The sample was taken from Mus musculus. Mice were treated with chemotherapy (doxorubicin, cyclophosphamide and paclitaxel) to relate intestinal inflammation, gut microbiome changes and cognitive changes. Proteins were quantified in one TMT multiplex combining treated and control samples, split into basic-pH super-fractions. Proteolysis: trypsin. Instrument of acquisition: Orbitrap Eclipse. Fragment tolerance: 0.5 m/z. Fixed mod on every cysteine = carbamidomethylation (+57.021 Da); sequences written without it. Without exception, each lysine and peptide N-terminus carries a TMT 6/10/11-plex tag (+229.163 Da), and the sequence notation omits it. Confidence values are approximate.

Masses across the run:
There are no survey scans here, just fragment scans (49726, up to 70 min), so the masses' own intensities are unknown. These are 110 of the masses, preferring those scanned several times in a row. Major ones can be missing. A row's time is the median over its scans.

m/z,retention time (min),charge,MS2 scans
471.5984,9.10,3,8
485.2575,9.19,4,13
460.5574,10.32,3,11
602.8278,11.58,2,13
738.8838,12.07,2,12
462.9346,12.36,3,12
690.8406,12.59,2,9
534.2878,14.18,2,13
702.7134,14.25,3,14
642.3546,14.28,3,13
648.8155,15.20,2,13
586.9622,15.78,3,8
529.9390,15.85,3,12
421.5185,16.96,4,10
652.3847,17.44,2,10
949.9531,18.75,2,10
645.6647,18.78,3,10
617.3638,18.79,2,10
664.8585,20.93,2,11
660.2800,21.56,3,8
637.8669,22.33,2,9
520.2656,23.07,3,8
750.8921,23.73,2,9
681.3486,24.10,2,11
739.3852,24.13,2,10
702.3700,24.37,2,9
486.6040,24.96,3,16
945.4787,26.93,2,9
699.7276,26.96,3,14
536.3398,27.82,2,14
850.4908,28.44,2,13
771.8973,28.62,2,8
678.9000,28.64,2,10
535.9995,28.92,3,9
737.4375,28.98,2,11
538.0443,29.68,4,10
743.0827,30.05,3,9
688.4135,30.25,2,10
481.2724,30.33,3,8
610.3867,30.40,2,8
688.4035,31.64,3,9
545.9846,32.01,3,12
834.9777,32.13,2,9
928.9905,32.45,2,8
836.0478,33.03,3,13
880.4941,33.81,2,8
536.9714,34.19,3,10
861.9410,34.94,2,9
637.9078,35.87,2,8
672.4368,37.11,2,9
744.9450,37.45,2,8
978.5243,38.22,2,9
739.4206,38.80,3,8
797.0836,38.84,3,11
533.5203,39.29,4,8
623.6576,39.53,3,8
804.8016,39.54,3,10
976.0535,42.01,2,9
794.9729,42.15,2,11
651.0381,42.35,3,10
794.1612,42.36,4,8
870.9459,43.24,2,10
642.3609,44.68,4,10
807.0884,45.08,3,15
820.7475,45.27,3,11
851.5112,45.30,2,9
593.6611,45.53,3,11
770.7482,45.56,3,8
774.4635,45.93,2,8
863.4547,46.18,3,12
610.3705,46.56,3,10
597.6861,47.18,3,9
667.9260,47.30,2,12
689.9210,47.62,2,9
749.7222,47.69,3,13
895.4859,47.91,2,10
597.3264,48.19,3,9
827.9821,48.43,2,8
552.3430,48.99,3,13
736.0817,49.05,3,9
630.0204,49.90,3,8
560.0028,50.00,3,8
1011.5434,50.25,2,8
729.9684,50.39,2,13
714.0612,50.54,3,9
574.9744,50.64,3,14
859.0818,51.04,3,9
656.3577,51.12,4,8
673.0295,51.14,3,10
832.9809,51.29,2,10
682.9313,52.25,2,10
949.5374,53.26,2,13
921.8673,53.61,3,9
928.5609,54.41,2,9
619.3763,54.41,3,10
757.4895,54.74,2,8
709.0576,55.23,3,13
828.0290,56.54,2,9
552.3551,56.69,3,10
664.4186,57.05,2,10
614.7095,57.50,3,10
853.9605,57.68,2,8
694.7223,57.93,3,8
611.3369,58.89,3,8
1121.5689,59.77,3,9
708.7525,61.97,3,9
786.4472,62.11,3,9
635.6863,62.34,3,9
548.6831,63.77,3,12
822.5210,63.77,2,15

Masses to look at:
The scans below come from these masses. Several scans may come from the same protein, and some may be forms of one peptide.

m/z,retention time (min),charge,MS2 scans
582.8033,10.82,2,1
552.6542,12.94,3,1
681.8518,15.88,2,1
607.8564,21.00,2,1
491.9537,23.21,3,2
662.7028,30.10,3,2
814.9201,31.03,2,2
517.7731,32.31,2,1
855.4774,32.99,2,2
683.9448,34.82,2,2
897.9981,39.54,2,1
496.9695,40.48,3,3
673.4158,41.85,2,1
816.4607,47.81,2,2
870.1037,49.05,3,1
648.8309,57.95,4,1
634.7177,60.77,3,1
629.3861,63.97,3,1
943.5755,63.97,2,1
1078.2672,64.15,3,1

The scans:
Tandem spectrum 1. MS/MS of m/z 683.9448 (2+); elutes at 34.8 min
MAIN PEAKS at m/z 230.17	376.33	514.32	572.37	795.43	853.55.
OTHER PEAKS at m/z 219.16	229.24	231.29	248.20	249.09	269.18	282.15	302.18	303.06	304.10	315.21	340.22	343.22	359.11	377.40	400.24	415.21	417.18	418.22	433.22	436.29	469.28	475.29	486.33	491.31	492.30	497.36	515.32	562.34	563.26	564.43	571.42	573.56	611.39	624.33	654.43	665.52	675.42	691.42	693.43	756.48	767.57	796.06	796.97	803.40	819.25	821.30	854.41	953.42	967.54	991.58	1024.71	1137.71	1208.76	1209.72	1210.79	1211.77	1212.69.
Ion assignments:
y1 +K 376.33
y2 +V 475.29
y3 +P 572.37
y5 +AL 756.48
y6 +P 853.55
y7 +N 967.54
y8 +G 1024.71
b1 +L 343.22
b2 +G 400.24
b3 +N 514.32
b4 +P 611.39
b6 +AL 795.43
b8 +PV 991.58
b3-NH3 497.36
a1 315.21
a3 486.33
a5 654.43
a6 767.57
y1 M+1 377.40
b3 M+1 515.32
y3 M+1 573.56
y6 M+1 854.41
Leading candidate: LGNPALPVK
Assignment confidence: 0.99
Could also be: none in contention
Protein: CUB domain-containing protein 1 (Cdcp1, Q5U462)

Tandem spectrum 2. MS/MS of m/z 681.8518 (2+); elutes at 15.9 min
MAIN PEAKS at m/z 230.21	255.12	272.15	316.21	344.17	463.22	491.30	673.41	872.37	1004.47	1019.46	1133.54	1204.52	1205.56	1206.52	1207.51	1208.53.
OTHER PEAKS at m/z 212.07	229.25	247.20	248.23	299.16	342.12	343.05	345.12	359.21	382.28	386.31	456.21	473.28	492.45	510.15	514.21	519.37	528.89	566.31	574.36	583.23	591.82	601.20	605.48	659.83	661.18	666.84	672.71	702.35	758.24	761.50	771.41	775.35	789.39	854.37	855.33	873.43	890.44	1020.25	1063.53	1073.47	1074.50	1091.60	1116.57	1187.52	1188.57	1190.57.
Ion assignments:
y2 +PR 272.15
y3 +S 359.21
y5 +TN 574.36
y6 +S 661.18
y7 +N 775.35
y8 +P 872.37
y9 +F 1019.46
y9++ 510.15
b1 +N 344.17
b2 +F 491.30
b4 +PN 702.35
b5 +S 789.39
b6 +T 890.44
b7 +N 1004.47
b8 +S 1091.60
b9 +P 1188.57
y2-NH3 255.12
y3-NH3 342.12
y4-NH3 456.21
y7-NH3 758.24
y8-H2O 854.37
y8-NH3 855.33
b5-H2O 771.41
b8-H2O 1073.47
b8-NH3 1074.50
a1 316.21
a2 463.22
a8 1063.53
precursor-H2O++ 672.71
b2 M+1 492.45
Leading candidate: NFPNSTNSPR
Assignment confidence: 0.99
Could also be: none in contention
Protein: E3 ubiquitin-protein ligase XIAP (Xiap, Q60989)

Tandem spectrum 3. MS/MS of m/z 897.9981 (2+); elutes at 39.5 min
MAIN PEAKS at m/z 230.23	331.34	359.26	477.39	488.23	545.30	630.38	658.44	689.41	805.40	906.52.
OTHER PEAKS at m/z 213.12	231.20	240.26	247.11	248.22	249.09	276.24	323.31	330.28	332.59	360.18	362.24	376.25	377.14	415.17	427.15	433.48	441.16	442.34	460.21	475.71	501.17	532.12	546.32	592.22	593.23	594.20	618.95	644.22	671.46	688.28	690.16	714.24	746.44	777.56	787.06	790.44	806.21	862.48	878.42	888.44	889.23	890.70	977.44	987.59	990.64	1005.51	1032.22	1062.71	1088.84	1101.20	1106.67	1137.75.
Ion assignments:
y1 +K 376.25
y2 +T 477.39
y4 +PD 689.41
y5 +T 790.44
y7 +TV 990.64
y8 +F 1137.75
b1 +E 359.26
b2 +E 488.23
b3 +G 545.30
b4 +I 658.44
b5 +F 805.40
b6 +T 906.52
b7 +V 1005.51
b8 +T 1106.67
y4-H2O 671.46
b6-H2O 888.44
b7-H2O 987.59
a1 331.34
a2 460.21
a4 630.38
a5 777.56
b1 M+1 360.18
b3 M+1 546.32
b5 M+1 806.21
Leading candidate: EEGIFTVTPDTK
Assignment confidence: 0.99
Could also be: none in contention
Protein: CUB domain-containing protein 1 (Cdcp1, Q5U462)

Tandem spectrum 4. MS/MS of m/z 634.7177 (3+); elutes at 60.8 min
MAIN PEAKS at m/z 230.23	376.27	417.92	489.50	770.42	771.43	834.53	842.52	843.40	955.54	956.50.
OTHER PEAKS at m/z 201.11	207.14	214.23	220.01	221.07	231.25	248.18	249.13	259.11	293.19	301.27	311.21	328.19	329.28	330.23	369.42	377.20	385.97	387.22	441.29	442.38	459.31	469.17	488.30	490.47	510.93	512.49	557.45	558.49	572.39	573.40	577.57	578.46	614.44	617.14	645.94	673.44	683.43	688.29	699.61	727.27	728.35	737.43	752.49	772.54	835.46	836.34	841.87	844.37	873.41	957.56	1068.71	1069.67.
Ion assignments:
y1 +K 376.27
y2 +L 489.50
y4 +TM(+15.99) 737.43
y4++ 369.42
y5 +P 834.53
y5++ 417.92
y10++ 673.44
b3 +VID 557.45
b4 +G 614.44
b6 +LD 842.52
b7 +L 955.54
b8 +L 1068.71
a1 301.27
y1 M+1 377.20
y2 M+1 490.47
b6 M+1 843.40
b7 M+1 956.50
b8 M+1 1069.67
Leading candidate: VIDGLDLLPTM(+15.99)LK
Assignment confidence: 0.99
Could also be: none in contention
Protein: N-acetylgalactosamine-6-sulfatase (Galns, Q571E4)

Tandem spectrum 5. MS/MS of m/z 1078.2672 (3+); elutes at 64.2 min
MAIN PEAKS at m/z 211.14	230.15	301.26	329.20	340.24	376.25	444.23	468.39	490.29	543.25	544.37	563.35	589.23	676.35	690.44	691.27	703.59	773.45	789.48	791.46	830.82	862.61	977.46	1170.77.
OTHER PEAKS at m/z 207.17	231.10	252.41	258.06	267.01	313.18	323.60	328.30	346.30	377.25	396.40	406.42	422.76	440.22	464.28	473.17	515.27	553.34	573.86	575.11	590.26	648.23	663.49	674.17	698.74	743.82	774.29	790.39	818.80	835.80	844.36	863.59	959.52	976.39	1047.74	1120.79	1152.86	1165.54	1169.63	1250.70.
Ion assignments:
y1 +K 376.25
y2 +N 490.29
y3 +V 589.23
y6 +EQL 959.52
y8 +PL 1169.63
b1 +V 329.20
b2 +D 444.23
b3 +V 543.25
b4 +F 690.44
b5 +T 791.46
b6 +A 862.61
b7 +N 976.39
y2-NH3 473.17
b5-H2O 773.45
b6-H2O 844.36
a1 301.26
a3 515.27
y1 M+1 377.25
b3 M+1 544.37
b5-H2O M+1 774.29
b6 M+1 863.59
Leading candidate: VDVFTANTSLSSGPLPTFPLEQLVNK
Assignment confidence: 0.99
Could also be: none in contention
Protein: Villin-1 (Vil1, Q62468)

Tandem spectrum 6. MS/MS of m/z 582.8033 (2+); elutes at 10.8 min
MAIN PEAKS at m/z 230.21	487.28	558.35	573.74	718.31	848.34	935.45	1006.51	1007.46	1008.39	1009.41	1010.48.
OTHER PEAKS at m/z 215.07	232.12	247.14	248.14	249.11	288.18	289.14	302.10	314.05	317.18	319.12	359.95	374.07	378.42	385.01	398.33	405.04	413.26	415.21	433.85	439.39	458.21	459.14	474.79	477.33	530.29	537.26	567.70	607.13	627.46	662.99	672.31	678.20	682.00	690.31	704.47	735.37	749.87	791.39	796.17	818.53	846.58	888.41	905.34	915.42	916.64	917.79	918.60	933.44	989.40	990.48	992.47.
Ion assignments:
y2 +GR 232.12
y3 +S 319.12
y5 +CQ 607.13
y6 +A 678.20
y7 +L 791.39
y8 +G 848.34
b1 +S 317.18
b2 +G 374.07
b3 +L 487.28
b4 +A 558.35
b5 +C 718.31
b7 +QS 933.44
b8 +G 990.48
y3-NH3 302.10
b7-H2O 915.42
a1 289.14
a3 459.14
a4 530.29
precursor-H2O++ 573.74
Leading candidate: SGLACQSGR
Assignment confidence: 0.99
Could also be: none in contention
Protein: CUB domain-containing protein 1 (Cdcp1, Q5U462)

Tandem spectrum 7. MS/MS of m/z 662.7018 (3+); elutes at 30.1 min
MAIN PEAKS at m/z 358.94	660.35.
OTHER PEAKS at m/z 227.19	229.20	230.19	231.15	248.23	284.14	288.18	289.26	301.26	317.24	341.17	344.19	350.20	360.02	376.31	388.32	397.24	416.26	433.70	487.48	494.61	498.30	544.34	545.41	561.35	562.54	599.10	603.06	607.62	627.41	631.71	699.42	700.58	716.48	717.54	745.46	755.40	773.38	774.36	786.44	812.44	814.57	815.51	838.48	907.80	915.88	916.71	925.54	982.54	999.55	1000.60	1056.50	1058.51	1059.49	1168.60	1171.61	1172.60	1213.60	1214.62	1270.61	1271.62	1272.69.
Ion assignments:
y1 +K 376.31
y4 +PSR 716.48
y4++ 358.94
y7++ +GVD 494.61
y9 +PE 1213.60
b1 +S 317.24
b2 +V 416.26
b4 +ED 660.35
b5 +L 773.38
b7 +PE 999.55
b8 +G 1056.50
b10 +VD 1270.61
y4-NH3 699.42
y5-NH3 814.57
b5-H2O 755.40
a1 289.26
a2 388.32
a5 745.46
y4-NH3 M+1 700.58
y4 M+1 717.54
b5 M+1 774.36
b7 M+1 1000.60
y9 M+1 1214.62
b10 M+1 1271.62
Leading candidate: SVEDLPEGVDPSRK
Assignment confidence: 0.99
Could also be: none in contention
Protein: Villin-1 (Vil1, Q62468)

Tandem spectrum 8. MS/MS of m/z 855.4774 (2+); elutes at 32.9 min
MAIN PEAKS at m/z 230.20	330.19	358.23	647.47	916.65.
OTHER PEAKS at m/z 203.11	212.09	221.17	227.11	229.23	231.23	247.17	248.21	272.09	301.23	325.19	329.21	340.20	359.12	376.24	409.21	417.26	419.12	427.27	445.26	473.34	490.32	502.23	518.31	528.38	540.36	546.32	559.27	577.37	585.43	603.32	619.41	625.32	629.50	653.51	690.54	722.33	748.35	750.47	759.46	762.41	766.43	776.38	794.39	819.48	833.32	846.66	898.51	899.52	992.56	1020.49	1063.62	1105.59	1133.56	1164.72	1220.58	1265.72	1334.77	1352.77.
Ion assignments:
y1 +K 376.24
y3 +GG 490.32
y4 +I 603.32
y9 1164.72
y10 +T 1265.72
y11 +S 1352.77
b1 +Q 358.23
b2 +S 445.26
b3 +T 546.32
b5 +DS 748.35
b9 1220.58
y3-NH3 473.34
y4-H2O 585.43
b2-H2O 427.27
b3-H2O 528.38
a1 330.19
a2 417.26
a3 518.31
precursor-H2O++ 846.66
b1 M+1 359.12
Leading candidate: QSTDSYPVIGGK
Assignment confidence: 0.99
Could also be: none in contention
Protein: Nuclear factor of activated T-cells, cytoplasmic 1 (Nfatc1, O88942)

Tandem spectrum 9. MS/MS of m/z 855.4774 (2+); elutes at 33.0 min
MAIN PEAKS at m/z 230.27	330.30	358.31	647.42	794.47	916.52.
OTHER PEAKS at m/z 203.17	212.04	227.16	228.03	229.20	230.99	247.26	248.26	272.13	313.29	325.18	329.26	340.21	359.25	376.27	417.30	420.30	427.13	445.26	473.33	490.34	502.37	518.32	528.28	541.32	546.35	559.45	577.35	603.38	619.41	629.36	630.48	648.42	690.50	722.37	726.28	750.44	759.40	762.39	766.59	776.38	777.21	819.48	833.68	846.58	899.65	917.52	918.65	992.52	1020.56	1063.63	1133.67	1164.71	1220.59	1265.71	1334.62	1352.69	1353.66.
The same precursor as scan 8 and at about the same time. Shared peaks include scan 8's b3, b9, y1, y3, y4, y9, y10 and y11.
Ion assignments:
y1 +K 376.27
y3 +GG 490.34
y4 +I 603.38
y9 1164.71
y10 +T 1265.71
y11 +S 1352.69
b2 +QS 445.26
b3 +T 546.35
b9 1220.59
b11 +GG 1334.62
y3-NH3 473.33
b2-H2O 427.13
b3-H2O 528.28
a1 330.30
a2 417.30
a3 518.32
b1 or y1-H2O 358.31
precursor-H2O++ 846.58
y11 M+1 1353.66
Leading candidate: QSTDSYPVIGGK
Assignment confidence: 0.99
Could also be: none in contention
Protein: Nuclear factor of activated T-cells, cytoplasmic 1 (Nfatc1, O88942)

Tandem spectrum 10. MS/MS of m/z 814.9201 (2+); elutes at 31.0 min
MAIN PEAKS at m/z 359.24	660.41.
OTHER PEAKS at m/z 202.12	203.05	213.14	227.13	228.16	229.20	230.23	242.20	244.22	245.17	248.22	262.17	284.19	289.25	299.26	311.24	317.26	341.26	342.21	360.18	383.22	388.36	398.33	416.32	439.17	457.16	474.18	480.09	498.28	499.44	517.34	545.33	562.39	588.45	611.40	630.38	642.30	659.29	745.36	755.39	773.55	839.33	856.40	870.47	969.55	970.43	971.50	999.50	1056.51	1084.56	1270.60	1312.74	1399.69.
Relative to scan 7, this peptide measures about 357.26 Da lighter. The peaks in common include scan 7's b1, b2, b4, b5, b7, b8 and b10. Shifted by that mass: scan 7's y4 to 359.24 (y3 here), y9 to 856.40 (y8 here).
Ion assignments:
y2 +SR 262.17
y3 +P 359.24
y6 +GVD 630.38
y8 +PE 856.40
y9 +L 969.55
b1 +S 317.26
b2 +V 416.32
b3 +E 545.33
b4 +D 660.41
b5 +L 773.55
b7 +PE 999.50
b8 +G 1056.51
b10 +VD 1270.60
y2-NH3 245.17
y3-H2O 341.26
y3-NH3 342.21
y4-NH3 457.16
b2-H2O 398.33
b4-H2O 642.30
a1 289.25
a2 388.36
a3 517.34
a5 745.36
y3 M+1 360.18
y9 M+1 970.43
Leading candidate: SVEDLPEGVDPSR
Assignment confidence: 0.99
Could also be: none in contention
Protein: Villin-1 (Vil1, Q62468)

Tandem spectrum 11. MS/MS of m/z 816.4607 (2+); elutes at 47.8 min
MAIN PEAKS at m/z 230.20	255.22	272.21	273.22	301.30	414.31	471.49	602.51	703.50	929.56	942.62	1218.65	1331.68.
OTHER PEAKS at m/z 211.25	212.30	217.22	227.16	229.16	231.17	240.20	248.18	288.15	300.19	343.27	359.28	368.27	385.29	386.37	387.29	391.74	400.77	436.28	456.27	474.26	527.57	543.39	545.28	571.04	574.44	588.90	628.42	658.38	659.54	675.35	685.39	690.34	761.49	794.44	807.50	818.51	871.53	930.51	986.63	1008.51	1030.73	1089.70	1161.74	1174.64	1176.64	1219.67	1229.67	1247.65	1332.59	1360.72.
Ion assignments:
y2 +PR 272.21
y3 +L 385.29
y4 +A 456.27
y5 +S 543.39
y6 +F 690.34
y7 +A 761.49
y9 +PA 929.56
y10 +T 1030.73
y11 +M 1161.74
y12 +G 1218.65
y13 +L 1331.68
b1 +A 301.30
b2 +L 414.31
b3 +G 471.49
b4 +M 602.51
b5 +T 703.50
b7 +PA 871.53
b8 +A 942.62
b9 +F 1089.70
b10 +S 1176.64
b11 +A 1247.65
b12 +L 1360.72
y2-NH3 255.22
y3-NH3 368.27
b5-H2O 685.39
b11-H2O 1229.67
a1 273.22
a2 386.37
a4 574.44
a5 675.35
precursor-H2O++ 807.50
y9 M+1 930.51
y12 M+1 1219.67
y13 M+1 1332.59
Leading candidate: ALGMTPAAFSALPR
Assignment confidence: 0.99
Could also be: none in contention
Protein: Villin-1 (Vil1, Q62468)

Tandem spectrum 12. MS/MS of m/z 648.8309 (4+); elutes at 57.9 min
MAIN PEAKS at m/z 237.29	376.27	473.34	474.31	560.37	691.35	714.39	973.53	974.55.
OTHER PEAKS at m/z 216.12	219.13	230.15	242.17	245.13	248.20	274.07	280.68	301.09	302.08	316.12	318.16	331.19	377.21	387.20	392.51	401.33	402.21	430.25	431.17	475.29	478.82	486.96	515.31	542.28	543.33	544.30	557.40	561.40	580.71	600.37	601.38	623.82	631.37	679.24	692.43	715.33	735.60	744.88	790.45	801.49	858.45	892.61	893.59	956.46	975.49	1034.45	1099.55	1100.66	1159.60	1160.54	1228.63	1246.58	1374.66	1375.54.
Ion assignments:
y1 +K 376.27
y2 +P 473.34
y2++ 237.29
y3 +S 560.37
y3++ 280.68
y4 +M 691.35
y5 +V 790.45
y7 +DE 1034.45
b2 +AE 430.25
b3 +L 543.33
b4 +G 600.37
b5 +N 714.39
b6++ +S 401.33
b7 +G 858.45
b8 +D 973.53
b9 +W 1159.60
b10 +S 1246.58
b10++ 623.82
b11 +Q 1374.66
y3-H2O 542.28
b8-NH3 956.46
b10-H2O 1228.63
a3 515.31
y1 M+1 377.21
b2 M+1 431.17
y2 M+1 474.31
b3 M+1 544.30
y3 M+1 561.40
b4 M+1 601.38
y4 M+1 692.43
b5 M+1 715.33
b8 M+1 974.55
b9 M+1 1160.54
b11 M+1 1375.54
Leading candidate: AELGNSGDWSQIADEVMSPK
Assignment confidence: 0.99
Could also be: none in contention
Protein: Villin-1 (Vil1, Q62468)

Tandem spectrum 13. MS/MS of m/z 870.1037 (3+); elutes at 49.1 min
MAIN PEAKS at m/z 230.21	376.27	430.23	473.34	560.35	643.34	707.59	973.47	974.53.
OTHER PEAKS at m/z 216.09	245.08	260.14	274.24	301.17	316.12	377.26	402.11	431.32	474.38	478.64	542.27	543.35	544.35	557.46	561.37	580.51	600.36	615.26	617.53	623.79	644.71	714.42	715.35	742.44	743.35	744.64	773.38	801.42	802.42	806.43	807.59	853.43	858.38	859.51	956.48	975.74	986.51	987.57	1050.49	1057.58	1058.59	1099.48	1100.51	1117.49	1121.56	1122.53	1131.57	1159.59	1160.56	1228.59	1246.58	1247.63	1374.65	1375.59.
Against scan 12, the neutral mass is about 15.99 Da heavier. The peaks in common include that scan's b8, b9, b10, b10++, b11, y1, y2 and y3. Moved by the same mass: that scan's y4 to 707.59, y5 to 806.43, y7 to 1050.49.
Ion assignments:
y1 +K 376.27
y2 +P 473.34
y3 +S 560.35
y4 +M(+15.99) 707.59
y5 +V 806.43
y7 +DE 1050.49
y8 +A 1121.56
b1 +A 301.17
b2 +E 430.23
b3 +L 543.35
b4 +G 600.36
b5 +N 714.42
b6 +S 801.42
b7 +G 858.38
b8 +D 973.47
b9 +W 1159.59
b9++ 580.51
b10 +S 1246.58
b10++ 623.79
b11 +Q 1374.65
y3-H2O 542.27
b8-NH3 956.48
b10-H2O 1228.59
a9 1131.57
y1 M+1 377.26
b2 M+1 431.32
y2 M+1 474.38
b3 M+1 544.35
b5 M+1 715.35
b6 M+1 802.42
y5 M+1 807.59
b8 M+1 974.53
y8 M+1 1122.53
b9 M+1 1160.56
b10 M+1 1247.63
b11 M+1 1375.59
Leading candidate: AELGNSGDWSQIADEVM(+15.99)SPK
Assignment confidence: 0.99
Could also be: none in contention
Protein: Villin-1 (Vil1, Q62468)

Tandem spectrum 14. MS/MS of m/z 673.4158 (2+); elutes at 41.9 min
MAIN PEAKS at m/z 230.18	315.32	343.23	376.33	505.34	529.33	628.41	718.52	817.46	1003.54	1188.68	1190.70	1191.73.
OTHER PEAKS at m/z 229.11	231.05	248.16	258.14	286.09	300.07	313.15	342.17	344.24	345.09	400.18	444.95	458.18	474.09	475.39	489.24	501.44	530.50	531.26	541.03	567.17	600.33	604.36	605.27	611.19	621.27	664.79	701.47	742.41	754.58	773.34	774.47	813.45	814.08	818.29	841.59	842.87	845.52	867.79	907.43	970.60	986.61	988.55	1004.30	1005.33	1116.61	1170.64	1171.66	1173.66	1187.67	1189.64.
Ion assignments:
y1 +K 376.33
y2 +E 505.34
y3 +V 604.36
y4 +N 718.52
y5 +V 817.46
y6 +W 1003.54
b1 +L 343.23
b2 +W 529.33
b3 +V 628.41
b4 +N 742.41
b5 +V 841.59
b6 +E 970.60
y4-NH3 701.47
y6-NH3 986.61
a1 315.32
a2 501.44
a3 600.33
b2 M+1 530.50
y3 M+1 605.27
y5 M+1 818.29
Leading candidate: LWVNVEK
Assignment confidence: 0.99
Could also be: none in contention
Protein: CUB domain-containing protein 1 (Cdcp1, Q5U462)

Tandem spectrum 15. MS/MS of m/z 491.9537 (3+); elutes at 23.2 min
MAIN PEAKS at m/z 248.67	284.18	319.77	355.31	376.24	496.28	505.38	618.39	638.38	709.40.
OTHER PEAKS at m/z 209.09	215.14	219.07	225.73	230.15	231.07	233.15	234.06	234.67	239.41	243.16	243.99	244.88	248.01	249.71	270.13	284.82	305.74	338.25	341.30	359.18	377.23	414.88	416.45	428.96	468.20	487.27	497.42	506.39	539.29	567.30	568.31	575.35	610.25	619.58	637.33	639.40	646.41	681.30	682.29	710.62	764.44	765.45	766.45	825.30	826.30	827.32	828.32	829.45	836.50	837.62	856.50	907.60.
Ion assignments:
y1 +K 376.24
y2 +E 505.38
y3 +I 618.39
y4 +F 765.45
y5 +A 836.50
y6 +A 907.60
b1 +E 359.18
b2 +H 496.28
b2++ 248.67
b3 +A 567.30
b3++ 284.18
b4 +A 638.38
b4++ 319.77
b5 +A 709.40
b5++ 355.31
b6 +F 856.50
b6++ 428.96
y2-H2O 487.27
a2 468.20
a3 539.29
y1 M+1 377.23
b2 M+1 497.42
y2 M+1 506.39
b3 M+1 568.31
y3 M+1 619.58
b4 M+1 639.40
y5 M+1 837.62
Leading candidate: EHAAAFIEK
Assignment confidence: 0.99
Could also be: none in contention
Protein: ABPA2 (Scgb1b2, O35176)

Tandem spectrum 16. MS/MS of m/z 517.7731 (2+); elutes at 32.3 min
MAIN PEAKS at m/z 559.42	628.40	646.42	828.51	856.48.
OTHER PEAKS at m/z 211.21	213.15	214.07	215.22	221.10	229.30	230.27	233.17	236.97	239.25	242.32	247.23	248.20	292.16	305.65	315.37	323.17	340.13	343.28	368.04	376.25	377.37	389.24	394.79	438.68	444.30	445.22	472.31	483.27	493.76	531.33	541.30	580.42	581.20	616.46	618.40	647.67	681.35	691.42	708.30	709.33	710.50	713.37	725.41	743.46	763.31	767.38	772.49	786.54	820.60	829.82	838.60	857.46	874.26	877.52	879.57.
Ion assignments:
y2 +LC 292.16
y3 +P 389.24
b1 +I 343.28
b2 +E 472.31
b3 +S 559.42
b4 +S 646.42
b5 +P 743.46
b6 +L 856.48
b3-H2O 541.30
b4-H2O 628.40
b5-H2O 725.41
a1 315.37
a2 444.30
a3 531.33
a4 618.40
a6 828.51
b6 M+1 857.46
Leading candidate: IESSPLC
Assignment confidence: 0.99
Could also be: none in contention
Protein: ABPA2 (Scgb1b2, O35176)

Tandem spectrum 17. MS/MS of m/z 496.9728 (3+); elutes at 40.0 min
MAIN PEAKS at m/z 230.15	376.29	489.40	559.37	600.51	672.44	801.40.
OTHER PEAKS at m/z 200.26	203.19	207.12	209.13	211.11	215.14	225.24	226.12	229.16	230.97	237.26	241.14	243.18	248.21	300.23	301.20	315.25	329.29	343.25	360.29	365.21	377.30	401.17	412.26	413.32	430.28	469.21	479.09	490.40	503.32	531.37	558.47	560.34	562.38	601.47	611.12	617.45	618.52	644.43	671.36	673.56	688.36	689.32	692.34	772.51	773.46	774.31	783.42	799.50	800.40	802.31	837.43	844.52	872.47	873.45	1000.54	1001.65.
Ion assignments:
y1 +K 376.29
y2 +L 489.40
y3 +Q 617.45
y4 +A 688.36
b1 +V 329.29
b2 +T 430.28
b3 +E 559.37
b4 +L 672.44
b5 +E 801.40
b6 +A 872.47
b7 +Q 1000.54
y3-NH3 600.51
y5-H2O 799.50
b2-H2O 412.26
b5-H2O 783.42
a3 531.37
y1 M+1 377.30
y2 M+1 490.40
b3 M+1 560.34
y3-NH3 M+1 601.47
y3 M+1 618.52
b4 M+1 673.56
y4 M+1 689.32
b5 M+1 802.31
b6 M+1 873.45
Leading candidate: VTELEAQLK
Assignment confidence: 0.99
Could also be: none in contention
Protein: Nuclear mitotic apparatus protein 1 (Numa1, E9Q7G0)

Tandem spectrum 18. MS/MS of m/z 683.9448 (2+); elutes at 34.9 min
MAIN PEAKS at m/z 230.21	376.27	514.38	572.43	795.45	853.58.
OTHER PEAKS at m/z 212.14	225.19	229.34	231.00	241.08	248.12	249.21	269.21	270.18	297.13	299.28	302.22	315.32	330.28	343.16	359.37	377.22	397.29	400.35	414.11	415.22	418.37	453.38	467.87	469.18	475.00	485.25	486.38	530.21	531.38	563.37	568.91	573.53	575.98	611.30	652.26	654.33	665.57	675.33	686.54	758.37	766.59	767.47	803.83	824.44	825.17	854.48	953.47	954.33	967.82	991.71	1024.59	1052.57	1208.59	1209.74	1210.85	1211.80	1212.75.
Same precursor as scan 1 and at about the same time. Shared peaks include scan 1's b3, b4, b6, b8, y1, y3, y6 and y8.
Ion assignments:
y1 +K 376.27
y3 +PV 572.43
y6 +PAL 853.58
y8 +GN 1024.59
b1 +L 343.16
b2 +G 400.35
b3 +N 514.38
b4 +P 611.30
b6 +AL 795.45
b8 +PV 991.71
a1 315.32
a3 486.38
a5 654.33
a6 767.47
y1 M+1 377.22
y3 M+1 573.53
y6 M+1 854.48
Leading candidate: LGNPALPVK
Assignment confidence: 0.99
Could also be: none in contention
Protein: CUB domain-containing protein 1 (Cdcp1, Q5U462)

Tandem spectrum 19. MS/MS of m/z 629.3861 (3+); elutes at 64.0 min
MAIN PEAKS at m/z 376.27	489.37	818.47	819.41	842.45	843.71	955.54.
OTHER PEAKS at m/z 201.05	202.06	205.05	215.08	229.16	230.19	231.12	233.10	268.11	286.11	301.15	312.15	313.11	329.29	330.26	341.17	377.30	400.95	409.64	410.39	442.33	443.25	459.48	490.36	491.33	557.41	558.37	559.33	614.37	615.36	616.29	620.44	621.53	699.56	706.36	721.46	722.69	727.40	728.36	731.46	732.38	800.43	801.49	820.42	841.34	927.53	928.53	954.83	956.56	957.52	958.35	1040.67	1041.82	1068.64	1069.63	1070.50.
Against scan 4, this peptide measures about 15.99 Da lighter. Shared peaks include scan 4's b3, b4, b6, b7, b8, y1 and y2. Shifted by that mass, divided by the ion's charge: scan 4's y4 to 721.46, y5 to 818.47, y5++ to 409.64.
Ion assignments:
y1 +K 376.27
y2 +L 489.37
y3 +M 620.44
y4 +T 721.46
y5 +P 818.47
y5++ 409.64
b1 +V 329.29
b2 +I 442.33
b3 +D 557.41
b4 +G 614.37
b5 +L 727.40
b6 +D 842.45
b7 +L 955.54
b8 +L 1068.64
y5-H2O 800.43
a1 301.15
y1 M+1 377.30
b2 M+1 443.25
y2 M+1 490.36
b3 M+1 558.37
b4 M+1 615.36
y3 M+1 621.53
y5 M+1 819.41
b7 M+1 956.56
b8 M+1 1069.63
Leading candidate: VIDGLDLLPTMLK
Assignment confidence: 0.99
Could also be: none in contention
Protein: N-acetylgalactosamine-6-sulfatase (Galns, Q571E4)

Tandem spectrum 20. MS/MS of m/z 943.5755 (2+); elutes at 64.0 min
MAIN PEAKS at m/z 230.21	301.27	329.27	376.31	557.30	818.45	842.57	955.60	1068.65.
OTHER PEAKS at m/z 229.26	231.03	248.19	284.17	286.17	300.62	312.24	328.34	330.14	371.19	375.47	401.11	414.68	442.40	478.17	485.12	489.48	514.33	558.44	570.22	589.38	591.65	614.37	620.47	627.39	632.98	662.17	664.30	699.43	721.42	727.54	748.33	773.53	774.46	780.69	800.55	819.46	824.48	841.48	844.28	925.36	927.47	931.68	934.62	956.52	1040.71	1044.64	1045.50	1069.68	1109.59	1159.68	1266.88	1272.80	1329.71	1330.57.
The same neutral mass as scan 19, in a different charge state and at about the same time. Shared peaks include that scan's b6, b7, b8, y1, y2, y3, y4 and y5.
Ion assignments:
y1 +K 376.31
y2 +L 489.48
y3 +M 620.47
y4 +T 721.42
y5 +P 818.45
y6 +L 931.68
y7 +L 1044.64
y8 +D 1159.68
y9 +L 1272.80
y10 +G 1329.71
b1 +V 329.27
b2 +I 442.40
b3 +D 557.30
b4 +G 614.37
b5 +L 727.54
b6 +D 842.57
b7 +L 955.60
b8 +L 1068.65
b10 +PT 1266.88
y5-H2O 800.55
b6-H2O 824.48
a1 301.27
a5 699.43
a8 1040.71
precursor-H2O++ 934.62
b3 M+1 558.44
y5 M+1 819.46
b7 M+1 956.52
y7 M+1 1045.50
b8 M+1 1069.68
y10 M+1 1330.57
Leading candidate: VIDGLDLLPTMLK
Assignment confidence: 0.99
Could also be: none in contention
Protein: N-acetylgalactosamine-6-sulfatase (Galns, Q571E4)

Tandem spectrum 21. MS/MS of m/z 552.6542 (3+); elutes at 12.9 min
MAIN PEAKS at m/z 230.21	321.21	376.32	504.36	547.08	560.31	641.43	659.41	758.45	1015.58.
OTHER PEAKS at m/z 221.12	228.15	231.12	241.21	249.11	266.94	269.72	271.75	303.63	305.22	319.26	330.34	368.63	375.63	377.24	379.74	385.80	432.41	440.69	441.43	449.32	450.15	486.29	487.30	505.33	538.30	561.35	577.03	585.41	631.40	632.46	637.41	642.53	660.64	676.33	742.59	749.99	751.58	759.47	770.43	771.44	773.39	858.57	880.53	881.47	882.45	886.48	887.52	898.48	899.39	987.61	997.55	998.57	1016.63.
Ion assignments:
y1 +K 376.32
y2 +Q 504.36
y3 +H 641.43
y3++ 321.21
y4 +E 770.43
y4++ 385.80
y5 +Q 898.48
y6 +V 997.55
b2 +TT 432.41
b3 +Q 560.31
b4 +V 659.41
b5 +V 758.45
b5++ 379.74
b6 +Q 886.48
b7 +E 1015.58
b8++ +H 577.03
y2-H2O 486.29
y2-NH3 487.30
y5-H2O 880.53
y5-NH3 881.47
a4 631.40
y1 M+1 377.24
y2 M+1 505.33
b3 M+1 561.35
y3 M+1 642.53
b5 M+1 759.47
y4 M+1 771.44
y5-NH3 M+1 882.45
b6 M+1 887.52
y5 M+1 899.39
b7 M+1 1016.63
Leading candidate: TTQVVQEHQK
Assignment confidence: 0.99
Could also be: none in contention
Protein: N-acetylgalactosamine-6-sulfatase (Galns, Q571E4)

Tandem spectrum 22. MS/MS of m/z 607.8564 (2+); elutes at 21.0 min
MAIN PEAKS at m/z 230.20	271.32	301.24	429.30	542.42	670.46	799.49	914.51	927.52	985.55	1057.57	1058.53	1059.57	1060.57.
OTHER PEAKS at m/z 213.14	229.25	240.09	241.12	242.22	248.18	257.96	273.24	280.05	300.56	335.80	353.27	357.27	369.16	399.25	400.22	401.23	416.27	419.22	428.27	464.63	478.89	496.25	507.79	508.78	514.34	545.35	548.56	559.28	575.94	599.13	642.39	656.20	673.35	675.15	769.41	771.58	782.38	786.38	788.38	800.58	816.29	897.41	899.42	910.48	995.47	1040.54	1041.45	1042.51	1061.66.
Ion assignments:
y3 +QLR 416.27
y4 +E 545.35
y5 +Q 673.35
y6 +L 786.38
y7 +Q 914.51
b1 +A 301.24
b2 +Q 429.30
b3 +L 542.42
b4 +Q 670.46
b5 +E 799.49
b6 +Q 927.52
b7 +L 1040.54
y3-NH3 399.25
y6-NH3 769.41
y7-NH3 897.41
b5-NH3 782.38
b6-NH3 910.48
a1 273.24
a3 514.34
a4 642.39
precursor-H2O++ 599.13
b5 M+1 800.58
b7 M+1 1041.45
Leading candidate: AQLQEQLR
Assignment confidence: 0.99
Could also be: none in contention
Protein: Nuclear mitotic apparatus protein 1 (Numa1, E9Q7G0)

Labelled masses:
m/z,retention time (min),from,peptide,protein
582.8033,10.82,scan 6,SGLACQSGR,Cdcp1
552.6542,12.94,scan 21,TTQVVQEHQK,Galns
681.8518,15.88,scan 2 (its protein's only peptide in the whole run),NFPNSTNSPR,Xiap (rests on one peptide)
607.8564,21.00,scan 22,AQLQEQLR,Numa1
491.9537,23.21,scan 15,EHAAAFIEK,Scgb1b2
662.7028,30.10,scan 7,SVEDLPEGVDPSRK,Vil1
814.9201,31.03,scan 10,SVEDLPEGVDPSR,Vil1
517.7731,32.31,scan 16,IESSPLC,Scgb1b2
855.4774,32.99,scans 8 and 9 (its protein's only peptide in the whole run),QSTDSYPVIGGK,Nfatc1 (rests on one peptide)
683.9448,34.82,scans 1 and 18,LGNPALPVK,Cdcp1
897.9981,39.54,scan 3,EEGIFTVTPDTK,Cdcp1
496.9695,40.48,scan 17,VTELEAQLK,Numa1
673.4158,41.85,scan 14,LWVNVEK,Cdcp1
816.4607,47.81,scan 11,ALGMTPAAFSALPR,Vil1
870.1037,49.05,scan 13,AELGNSGDWSQIADEVM(+15.99)SPK,Vil1
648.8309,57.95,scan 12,AELGNSGDWSQIADEVMSPK,Vil1
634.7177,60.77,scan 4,VIDGLDLLPTM(+15.99)LK,Galns
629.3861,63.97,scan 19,VIDGLDLLPTMLK,Galns
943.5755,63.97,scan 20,VIDGLDLLPTMLK,Galns
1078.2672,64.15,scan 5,VDVFTANTSLSSGPLPTFPLEQLVNK,Vil1

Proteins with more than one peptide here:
- Scans 1, 3, 6, 14 and 18: 4 peptides of CUB domain-containing protein 1 (Cdcp1, Q5U462). These scans cover residues 46-54, 407-413, 543-554 and 595-603 of its 833 residues.
- Scans 4, 19, 20 and 21: 2 peptides of N-acetylgalactosamine-6-sulfatase (Galns, Q571E4). These scans cover residues 360-372 and 466-475 of its 520 residues.
- Scans 5, 7, 10, 11, 12 and 13: 5 peptides of Villin-1 (Vil1, Q62468). These scans cover residues 730-789 and 801-814 of its 827 residues.
- Scans 15 and 16: 2 peptides of ABPA2 (Scgb1b2, O35176). These scans cover residues 78-93 of its 93 residues.
- Scans 17 and 22: 2 peptides of Nuclear mitotic apparatus protein 1 (Numa1, E9Q7G0). These scans cover residues 667-675 and 692-699 of its 2094 residues.